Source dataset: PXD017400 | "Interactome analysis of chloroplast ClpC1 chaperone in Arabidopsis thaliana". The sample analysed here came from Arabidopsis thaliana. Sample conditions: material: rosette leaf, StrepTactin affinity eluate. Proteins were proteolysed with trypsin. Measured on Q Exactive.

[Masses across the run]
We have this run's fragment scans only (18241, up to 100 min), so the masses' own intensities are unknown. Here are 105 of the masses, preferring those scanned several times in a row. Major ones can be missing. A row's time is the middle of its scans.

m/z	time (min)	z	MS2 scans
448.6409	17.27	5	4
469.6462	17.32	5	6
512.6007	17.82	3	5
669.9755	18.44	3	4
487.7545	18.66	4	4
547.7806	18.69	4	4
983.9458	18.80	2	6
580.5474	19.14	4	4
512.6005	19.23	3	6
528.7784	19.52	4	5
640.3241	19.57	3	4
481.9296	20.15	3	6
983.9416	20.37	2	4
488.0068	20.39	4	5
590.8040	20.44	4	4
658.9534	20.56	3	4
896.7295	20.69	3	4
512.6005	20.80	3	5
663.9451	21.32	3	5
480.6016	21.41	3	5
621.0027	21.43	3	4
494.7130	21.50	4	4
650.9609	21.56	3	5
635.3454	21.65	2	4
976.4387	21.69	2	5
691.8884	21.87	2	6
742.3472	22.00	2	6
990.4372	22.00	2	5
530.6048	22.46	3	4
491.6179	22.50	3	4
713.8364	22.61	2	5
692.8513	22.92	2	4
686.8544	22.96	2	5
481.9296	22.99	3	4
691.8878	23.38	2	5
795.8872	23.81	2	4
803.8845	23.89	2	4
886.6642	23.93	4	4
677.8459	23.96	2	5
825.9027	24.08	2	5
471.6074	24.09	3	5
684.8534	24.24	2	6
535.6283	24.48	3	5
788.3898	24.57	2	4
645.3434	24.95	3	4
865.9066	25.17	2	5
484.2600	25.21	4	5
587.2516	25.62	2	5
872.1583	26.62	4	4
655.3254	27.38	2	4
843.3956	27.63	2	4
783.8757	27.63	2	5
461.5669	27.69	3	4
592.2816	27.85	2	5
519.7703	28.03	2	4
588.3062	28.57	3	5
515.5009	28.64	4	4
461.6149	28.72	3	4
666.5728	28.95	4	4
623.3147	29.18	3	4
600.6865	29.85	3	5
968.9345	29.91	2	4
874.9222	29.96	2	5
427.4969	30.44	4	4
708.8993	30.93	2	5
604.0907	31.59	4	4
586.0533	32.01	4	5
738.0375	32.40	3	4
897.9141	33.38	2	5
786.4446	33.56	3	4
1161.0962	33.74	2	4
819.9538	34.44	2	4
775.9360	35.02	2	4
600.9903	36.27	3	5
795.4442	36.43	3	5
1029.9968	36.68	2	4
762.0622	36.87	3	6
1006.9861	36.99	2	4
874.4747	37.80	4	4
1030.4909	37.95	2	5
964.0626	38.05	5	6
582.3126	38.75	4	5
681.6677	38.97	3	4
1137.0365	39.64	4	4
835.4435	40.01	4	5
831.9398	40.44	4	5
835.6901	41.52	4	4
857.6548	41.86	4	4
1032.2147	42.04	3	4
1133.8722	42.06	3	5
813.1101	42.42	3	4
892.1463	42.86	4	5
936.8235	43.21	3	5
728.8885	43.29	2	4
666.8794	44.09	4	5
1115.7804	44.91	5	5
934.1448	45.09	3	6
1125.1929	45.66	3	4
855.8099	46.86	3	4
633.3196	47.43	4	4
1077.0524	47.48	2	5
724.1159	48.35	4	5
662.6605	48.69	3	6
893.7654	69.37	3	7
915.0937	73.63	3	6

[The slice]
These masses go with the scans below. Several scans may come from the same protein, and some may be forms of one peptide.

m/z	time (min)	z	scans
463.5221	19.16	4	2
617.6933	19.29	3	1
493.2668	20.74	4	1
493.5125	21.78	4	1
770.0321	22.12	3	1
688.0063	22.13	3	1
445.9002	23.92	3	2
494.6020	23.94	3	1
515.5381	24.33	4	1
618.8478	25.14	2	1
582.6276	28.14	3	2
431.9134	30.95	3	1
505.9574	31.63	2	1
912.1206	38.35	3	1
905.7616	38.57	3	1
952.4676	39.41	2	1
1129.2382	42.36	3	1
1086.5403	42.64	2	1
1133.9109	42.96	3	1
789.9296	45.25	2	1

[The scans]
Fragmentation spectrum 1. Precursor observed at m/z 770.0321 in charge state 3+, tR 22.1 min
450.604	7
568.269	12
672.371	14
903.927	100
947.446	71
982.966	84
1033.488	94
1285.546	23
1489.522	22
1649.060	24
Fragment ions:
y9^2	568.269
y5	672.371
y16^2	903.927
y17^2	947.446
y18^2	982.966
y19^2	1033.488
Hits:
#1 NQTASPSSATLDQYGDGHFRR	good, 90%

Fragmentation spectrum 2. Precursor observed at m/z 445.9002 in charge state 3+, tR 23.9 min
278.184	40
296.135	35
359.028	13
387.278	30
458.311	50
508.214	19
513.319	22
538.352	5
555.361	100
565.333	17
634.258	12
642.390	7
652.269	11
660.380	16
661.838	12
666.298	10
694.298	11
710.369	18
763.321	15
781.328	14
Fragment ions:
y5^2	278.184
b3	296.135
y4	458.311
b5	508.214
y5	555.361
y6	642.390
a6	666.298
b6	694.298
b7-H2O	763.321
b7	781.328
Hits:
#1 SAHPDWSPAVIR	firm, 99%

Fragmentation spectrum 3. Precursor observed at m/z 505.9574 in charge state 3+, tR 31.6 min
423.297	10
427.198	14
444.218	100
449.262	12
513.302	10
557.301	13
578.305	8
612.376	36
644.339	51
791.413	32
Fragment ions:
internal-PIVL	423.297
y4-NH3	427.198
y4	444.218
b5	513.302
y5	557.301
b6	612.376
y6	644.339
y7	791.413
Hits:
#1 SSKPIVLFSIPDGR	good, 90%

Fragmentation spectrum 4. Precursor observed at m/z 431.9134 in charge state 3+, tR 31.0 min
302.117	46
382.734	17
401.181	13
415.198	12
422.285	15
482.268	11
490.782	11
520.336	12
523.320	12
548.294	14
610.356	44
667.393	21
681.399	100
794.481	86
Fragment ions:
internal-VDW	401.181
internal-DWL	415.198
y8-NH3^2	482.268
y8^2	490.782
y4	523.320
y9^2	548.294
y5	610.356
y6	681.399
y7	794.481
Hits:
#1 VVDWLASTFKK	firm, 99%

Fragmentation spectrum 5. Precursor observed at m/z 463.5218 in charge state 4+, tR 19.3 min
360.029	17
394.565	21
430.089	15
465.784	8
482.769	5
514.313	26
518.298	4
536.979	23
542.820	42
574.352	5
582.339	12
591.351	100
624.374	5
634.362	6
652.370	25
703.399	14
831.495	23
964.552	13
Fragment ions:
y11^3	394.565
y8^2	465.784
y9^2	514.313
y15^3	536.979
y10^2	542.820
y5	574.352
y11-H2O^2	582.339
y11^2	591.351
b6-H2O	652.370
y6	703.399
y7	831.495
Hits:
#1 ELGEKIPGPVKEKVEAK	firm, 99%

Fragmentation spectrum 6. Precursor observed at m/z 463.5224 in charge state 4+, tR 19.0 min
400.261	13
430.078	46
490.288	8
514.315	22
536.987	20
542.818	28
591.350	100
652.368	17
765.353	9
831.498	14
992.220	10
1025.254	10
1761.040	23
Same precursor as scan 5 and at about the same time. Recurring here: that scan's y7, y9^2, y10^2, y11^2 and y15^3.
Fragment ions:
y9^2	514.315
y15^3	536.987
y10^2	542.818
y11^2	591.350
b6-H2O	652.368
y7	831.498
Hits:
#1 ELGEKIPGPVKEKVEAK	good, 90%

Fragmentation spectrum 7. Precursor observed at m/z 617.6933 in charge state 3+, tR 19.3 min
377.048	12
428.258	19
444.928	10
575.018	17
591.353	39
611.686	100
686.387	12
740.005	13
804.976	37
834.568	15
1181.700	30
Fragment ions:
y4-H2O	428.258
y11^2	591.353
precursor-H2O^3	611.686
y15^2	804.976
y11	1181.700
Hits:
#1 ELGEKIPGPVKEKVEAK	tentative, 60%

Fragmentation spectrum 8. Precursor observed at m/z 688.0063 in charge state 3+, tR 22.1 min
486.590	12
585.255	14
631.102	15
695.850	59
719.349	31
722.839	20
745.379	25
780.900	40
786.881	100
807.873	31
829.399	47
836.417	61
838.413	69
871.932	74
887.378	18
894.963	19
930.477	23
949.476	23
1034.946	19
Fragment ions:
y13^2	695.850
y7	719.349
y14^2	745.379
y15^2	780.900
y8-H2O	829.399
y16^2	838.413
y17^2	894.963
y18^2	930.477
Hits:
#1 SDAIDAVGKQETQGDEISAK	good, 90%

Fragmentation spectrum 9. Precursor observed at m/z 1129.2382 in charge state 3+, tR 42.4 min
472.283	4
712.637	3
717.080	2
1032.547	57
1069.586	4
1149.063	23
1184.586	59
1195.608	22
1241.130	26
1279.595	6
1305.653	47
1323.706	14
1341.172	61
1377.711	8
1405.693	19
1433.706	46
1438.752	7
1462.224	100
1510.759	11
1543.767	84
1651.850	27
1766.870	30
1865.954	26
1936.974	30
Fragment ions:
y9	1032.547
y21^2	1149.063
y22^2	1184.586
y10	1195.608
y23^2	1241.130
y24^2	1305.653
y11	1323.706
y25^2	1341.172
y28^2	1433.706
y12	1438.752
y29^2	1462.224
y30^2	1543.767
y15	1651.850
y16	1766.870
y17	1865.954
y18	1936.974
Hits:
#1 SIVYGGGAAEIAC[+57.0215]SLAVDAAADKYPGVEQYAIR	firm, 99%

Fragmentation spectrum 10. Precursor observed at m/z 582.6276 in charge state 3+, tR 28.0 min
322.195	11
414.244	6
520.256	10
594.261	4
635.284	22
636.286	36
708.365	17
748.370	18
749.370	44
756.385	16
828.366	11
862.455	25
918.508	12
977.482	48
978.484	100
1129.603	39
Fragment ions:
y6	708.365
y14^2	756.385
b8	828.366
y8	918.508
y10	1129.603
Hits:
#1 AYASSHPNPIASIDFR	good, 90%

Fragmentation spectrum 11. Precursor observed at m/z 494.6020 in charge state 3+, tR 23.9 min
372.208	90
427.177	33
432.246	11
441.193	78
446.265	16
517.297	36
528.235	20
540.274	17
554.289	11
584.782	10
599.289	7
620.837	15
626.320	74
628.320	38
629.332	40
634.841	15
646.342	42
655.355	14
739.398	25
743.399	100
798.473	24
Fragment ions:
y4	446.265
y5	517.297
b6	626.320
y6-H2O	628.320
y6	646.342
b7	739.398
y7	743.399
Hits:
#1 GKPEVDLPEAEIGK	good, 90%

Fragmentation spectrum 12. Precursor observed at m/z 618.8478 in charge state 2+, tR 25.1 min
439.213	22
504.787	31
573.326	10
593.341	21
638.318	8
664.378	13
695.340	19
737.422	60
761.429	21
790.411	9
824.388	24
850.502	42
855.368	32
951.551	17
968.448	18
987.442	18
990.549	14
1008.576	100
Fragment ions:
y3	439.213
y9^2	504.787
y6	737.422
y7	850.502
y8	951.551
y9-H2O	990.549
y9	1008.576
Hits:
#1 DIGTLGIKYEK	firm, 99%
Looks chimeric with: VAVIC[+57.0215]GYGDVGK [z=2] - y6 638.318, y7 695.340, y8 855.368, y9 968.448

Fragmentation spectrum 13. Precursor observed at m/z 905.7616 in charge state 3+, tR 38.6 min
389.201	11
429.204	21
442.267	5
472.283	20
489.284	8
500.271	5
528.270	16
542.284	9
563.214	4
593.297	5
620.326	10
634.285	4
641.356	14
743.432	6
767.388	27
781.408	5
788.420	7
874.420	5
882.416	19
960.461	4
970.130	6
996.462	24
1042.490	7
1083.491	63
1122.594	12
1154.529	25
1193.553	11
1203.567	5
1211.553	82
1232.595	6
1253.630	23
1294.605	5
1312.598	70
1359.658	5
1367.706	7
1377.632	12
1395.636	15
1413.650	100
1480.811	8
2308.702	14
Fragment ions:
b4	429.204
y4	489.284
a5	500.271
b5	528.270
y5	620.326
b6	641.356
y6	767.388
b7	788.420
y7	882.416
b9	960.461
y8	996.462
y9	1083.491
y10	1154.529
y11-H2O	1193.553
b11	1203.567
y11	1211.553
y12-H2O	1294.605
y12	1312.598
y13-H2O	1395.636
y13	1413.650
Hits:
#1 VAEEVIFGDENVTTGASNDFMQVSR	firm, 99%

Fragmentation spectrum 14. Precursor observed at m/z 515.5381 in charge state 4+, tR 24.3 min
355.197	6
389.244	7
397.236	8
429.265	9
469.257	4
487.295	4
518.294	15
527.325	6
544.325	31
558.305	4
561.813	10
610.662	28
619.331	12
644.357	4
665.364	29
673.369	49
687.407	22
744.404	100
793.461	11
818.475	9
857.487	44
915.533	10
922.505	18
Fragment ions:
b6^2	355.197
y3	389.244
y6^2	397.236
b8^2	469.257
y4	518.294
y9^2	561.813
y15^3	610.662
y10^2	619.331
y5	665.364
y6	793.461
y7	922.505
Hits:
#1 TKHKVDIDTVEKFETLR	firm, 99%

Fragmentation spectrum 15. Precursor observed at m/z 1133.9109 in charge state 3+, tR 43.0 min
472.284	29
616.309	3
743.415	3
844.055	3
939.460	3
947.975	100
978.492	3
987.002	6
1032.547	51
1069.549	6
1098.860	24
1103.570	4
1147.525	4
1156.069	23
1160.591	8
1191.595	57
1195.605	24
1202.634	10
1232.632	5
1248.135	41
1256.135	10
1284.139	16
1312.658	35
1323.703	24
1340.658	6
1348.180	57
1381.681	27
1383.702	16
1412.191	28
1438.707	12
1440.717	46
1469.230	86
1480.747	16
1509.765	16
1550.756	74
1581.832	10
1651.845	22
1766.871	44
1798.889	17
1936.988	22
Against scan 9, this peptide measures about 14.02 Da heavier. The peaks in common include scan 9's y9, y10, y11, y15, y16 and y18. Moved by the same mass, divided by the ion's charge: scan 9's y21^2 to 1156.069, y22^2 to 1191.595, y23^2 to 1248.135, y24^2 to 1312.658, y25^2 to 1348.180.
Fragment ions:
b7-H2O	616.309
y9	1032.547
y21^2	1156.069
y22^2	1191.595
y10	1195.605
y23^2	1248.135
y24^2	1312.658
y11	1323.703
y25^2	1348.180
y26^2	1383.702
y27^2	1412.191
y12	1438.707
y28^2	1440.717
y29^2	1469.230
y13	1509.765
y30^2	1550.756
y15	1651.845
y16	1766.871
y18	1936.988
Hits:
#1 SIVYGGGAAEIAC[+71.0371]SLAVDAAADKYPGVEQYAIR	fair, 70%

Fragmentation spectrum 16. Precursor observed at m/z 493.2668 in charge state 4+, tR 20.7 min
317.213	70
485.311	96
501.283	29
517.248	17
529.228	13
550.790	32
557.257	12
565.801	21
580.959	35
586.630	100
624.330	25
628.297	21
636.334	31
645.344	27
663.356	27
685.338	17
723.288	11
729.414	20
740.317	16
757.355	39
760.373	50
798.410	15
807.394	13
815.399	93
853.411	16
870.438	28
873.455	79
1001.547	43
Fragment ions:
y3	317.213
y5	485.311
y9^2	501.283
internal-KLDC[+57.0215]	517.248
y16^3	586.630
y17^3	624.330
y12^2	636.334
y6	645.344
b12^2	663.356
y7	760.373
y15^2	815.399
b8-NH3	853.411
b8	870.438
y8	873.455
y9	1001.547
Hits:
#1 VIKDENGNVKLDC[+57.0215]PAIGK	firm, 99%

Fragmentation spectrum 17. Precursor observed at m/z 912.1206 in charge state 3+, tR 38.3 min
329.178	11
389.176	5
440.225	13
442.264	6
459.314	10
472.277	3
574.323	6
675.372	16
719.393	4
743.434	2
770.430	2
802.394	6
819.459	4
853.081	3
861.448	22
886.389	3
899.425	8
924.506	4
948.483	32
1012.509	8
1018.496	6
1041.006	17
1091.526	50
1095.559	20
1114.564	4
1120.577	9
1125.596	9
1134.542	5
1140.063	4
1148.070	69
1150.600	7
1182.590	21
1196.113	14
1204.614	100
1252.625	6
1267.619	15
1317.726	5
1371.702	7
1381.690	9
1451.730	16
Fragment ions:
y3-NH3	329.178
b3	440.225
y4-NH3	442.264
y5	574.323
y6	675.372
y7	861.448
b7	924.506
y8	948.483
y18^2	1041.006
y19^2	1091.526
y9	1095.559
y20^2	1148.070
b9	1150.600
y10	1182.590
y21-NH3^2	1196.113
y21^2	1204.614
b12	1451.730
Hits:
#1 YYLLTNRPEVSDTSFSWTDLQAK	firm, 99%

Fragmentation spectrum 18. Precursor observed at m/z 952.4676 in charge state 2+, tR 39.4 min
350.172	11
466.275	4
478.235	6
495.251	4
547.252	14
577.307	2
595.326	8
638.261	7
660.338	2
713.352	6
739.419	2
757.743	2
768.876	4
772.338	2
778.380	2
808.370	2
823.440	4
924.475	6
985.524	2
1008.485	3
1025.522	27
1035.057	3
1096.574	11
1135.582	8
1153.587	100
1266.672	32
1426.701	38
Fragment ions:
y3	466.275
b4	478.235
y10^2	577.307
y4	595.326
b5	638.261
b7	808.370
y6	823.440
y7	924.475
y8-NH3	1008.485
y8	1025.522
y9	1096.574
y10-H2O	1135.582
y10	1153.587
y11	1266.672
y12	1426.701
Hits:
#1 GELRC[+57.0215]IGATTLDEYRK and a sodium ion in place of a proton (+21.982 Da), position not fixed by the fragments	good, 90%

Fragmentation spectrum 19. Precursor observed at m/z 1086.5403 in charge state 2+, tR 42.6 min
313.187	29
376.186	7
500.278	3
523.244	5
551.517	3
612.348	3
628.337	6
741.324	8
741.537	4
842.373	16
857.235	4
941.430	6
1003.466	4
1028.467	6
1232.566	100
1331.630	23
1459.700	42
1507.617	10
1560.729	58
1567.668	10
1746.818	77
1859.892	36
Fragment ions:
b3	313.187
y4	376.186
y5	523.244
b6	612.348
y6	741.324
y7	842.373
y8	941.430
y9	1028.467
y11	1232.566
y12	1331.630
y14	1459.700
y15	1560.729
y17	1746.818
y18	1859.892
Hits:
#1 NVVLGETGAVFGSVTW[+31.9898]FDGGK	good, 90%

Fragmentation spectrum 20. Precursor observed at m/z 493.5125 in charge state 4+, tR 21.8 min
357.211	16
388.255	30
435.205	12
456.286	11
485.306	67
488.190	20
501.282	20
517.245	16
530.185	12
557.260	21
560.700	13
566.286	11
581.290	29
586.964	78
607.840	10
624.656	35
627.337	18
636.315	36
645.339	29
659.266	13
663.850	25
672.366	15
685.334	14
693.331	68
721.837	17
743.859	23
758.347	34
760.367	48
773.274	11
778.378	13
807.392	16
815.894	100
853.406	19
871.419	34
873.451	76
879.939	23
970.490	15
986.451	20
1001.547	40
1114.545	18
Compared with scan 16, the neutral mass is about 0.98 Da heavier. The peaks in common include that scan's y5, y6, y7, y8, y9 and y9^2. Moved by the same mass, divided by the ion's charge: scan 16's b8 to 871.419, b12^2 to 663.850, y15^2 to 815.894, y16^3 to 586.964, y17^3 to 624.656.
Fragment ions:
internal-IKD	357.211
y4	388.255
b4	456.286
y5	485.306
y9^2	501.282
internal-KLDC[+57.0215]	517.245
y16^3	586.964
y11^2	607.840
y17^3	624.656
y12-H2O^2	627.337
y6	645.339
b12^2	663.850
y13-NH3^2	685.334
b13^2	743.859
y7	760.367
y15-NH3^2	807.392
y15^2	815.894
b8-H2O	853.406
b8	871.419
y8	873.451
y16^2	879.939
b9	970.490
y9	1001.547
Hits:
#1 VIKDEN[+0.9840]GNVKLDC[+57.0215]PAIGK	good, 90%
#2 VIKDENGN[+0.9840]VKLDC[+57.0215]PAIGK	speculative, 5%

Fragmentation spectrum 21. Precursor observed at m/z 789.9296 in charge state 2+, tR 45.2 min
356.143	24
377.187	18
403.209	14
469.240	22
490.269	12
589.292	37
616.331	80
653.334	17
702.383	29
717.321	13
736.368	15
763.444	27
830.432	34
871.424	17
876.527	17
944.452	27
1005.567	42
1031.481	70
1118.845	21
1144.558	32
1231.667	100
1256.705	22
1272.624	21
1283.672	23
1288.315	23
Fragment ions:
y11^2	616.331
y7	763.444
y8	876.527
y9	1005.567
y11	1231.667
Hits:
#1 LFSPEEISAMILTK	good, 90%

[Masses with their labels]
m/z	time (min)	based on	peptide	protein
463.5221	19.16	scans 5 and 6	ELGEKIPGPVKEKVEAK	HSP70-7
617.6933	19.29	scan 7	ELGEKIPGPVKEKVEAK (uncertain)	HSP70-7, if the peptide is right
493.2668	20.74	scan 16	VIKDENGNVKLDC[+57.0215]PAIGK	HSP70-7
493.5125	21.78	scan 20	VIKDEN[+0.9840]GNVKLDC[+57.0215]PAIGK (site uncertain)	HSP70-7
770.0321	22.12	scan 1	NQTASPSSATLDQYGDGHFRR	DRP1E
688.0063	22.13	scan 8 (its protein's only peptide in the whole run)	SDAIDAVGKQETQGDEISAK	NUP50B (rests on one peptide)
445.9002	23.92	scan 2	SAHPDWSPAVIR	SBT1.6
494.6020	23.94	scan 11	GKPEVDLPEAEIGK	At5g26710
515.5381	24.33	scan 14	TKHKVDIDTVEKFETLR	CCT5
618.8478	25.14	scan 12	DIGTLGIKYEK	At5g26710
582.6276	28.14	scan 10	AYASSHPNPIASIDFR	SBT1.6
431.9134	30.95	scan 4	VVDWLASTFKK	HSP70-7
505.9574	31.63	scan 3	SSKPIVLFSIPDGR	At5g26710
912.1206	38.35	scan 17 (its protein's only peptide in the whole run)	YYLLTNRPEVSDTSFSWTDLQAK	At4g13780 (rests on one peptide)
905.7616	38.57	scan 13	VAEEVIFGDENVTTGASNDFMQVSR	FTSH5 (or a close relative)
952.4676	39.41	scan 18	GELRC[+57.0215]IGATTLDEYRK with a sodium ion in place of a proton (+21.982 Da); the site is not settled	CLPB3
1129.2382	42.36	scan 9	SIVYGGGAAEIAC[+57.0215]SLAVDAAADKYPGVEQYAIR	CCT5
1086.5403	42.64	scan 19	NVVLGETGAVFGSVTW[+31.9898]FDGGK	SBT1.6
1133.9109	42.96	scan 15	SIVYGGGAAEIAC[+71.0371]SLAVDAAADKYPGVEQYAIR (uncertain)	CCT5, if the peptide is right
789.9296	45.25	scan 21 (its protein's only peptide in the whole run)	LFSPEEISAMILTK	BIP3 (rests on one peptide)

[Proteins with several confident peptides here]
- Scans 2, 10 and 19: 3 peptides of Subtilisin-like protease SBT1.6 (SBT1.6, O49607). These scans cover residues 455-470, 553-564 and 729-749 of its 764 residues.
- Scans 3, 11 and 12: 3 peptides of Glutamate--tRNA ligase, cytoplasmic (At5g26710, O82462). These scans cover residues 200-213, 271-281 and 703-716 of its 719 residues.
- Scans 4, 5, 6, 16 and 20: 3 peptides of Heat shock 70 kDa protein 7, chloroplastic (HSP70-7, Q9LTX9). These scans cover residues 167-184, 307-317 and 623-639 of its 718 residues. Scan 7 may belong here too.
- Scans 9 and 14: 2 peptides of T-complex protein 1 subunit epsilon (CCT5, O04450). These scans cover residues 258-274 and 413-445 of its 535 residues. Scan 15 may belong here too.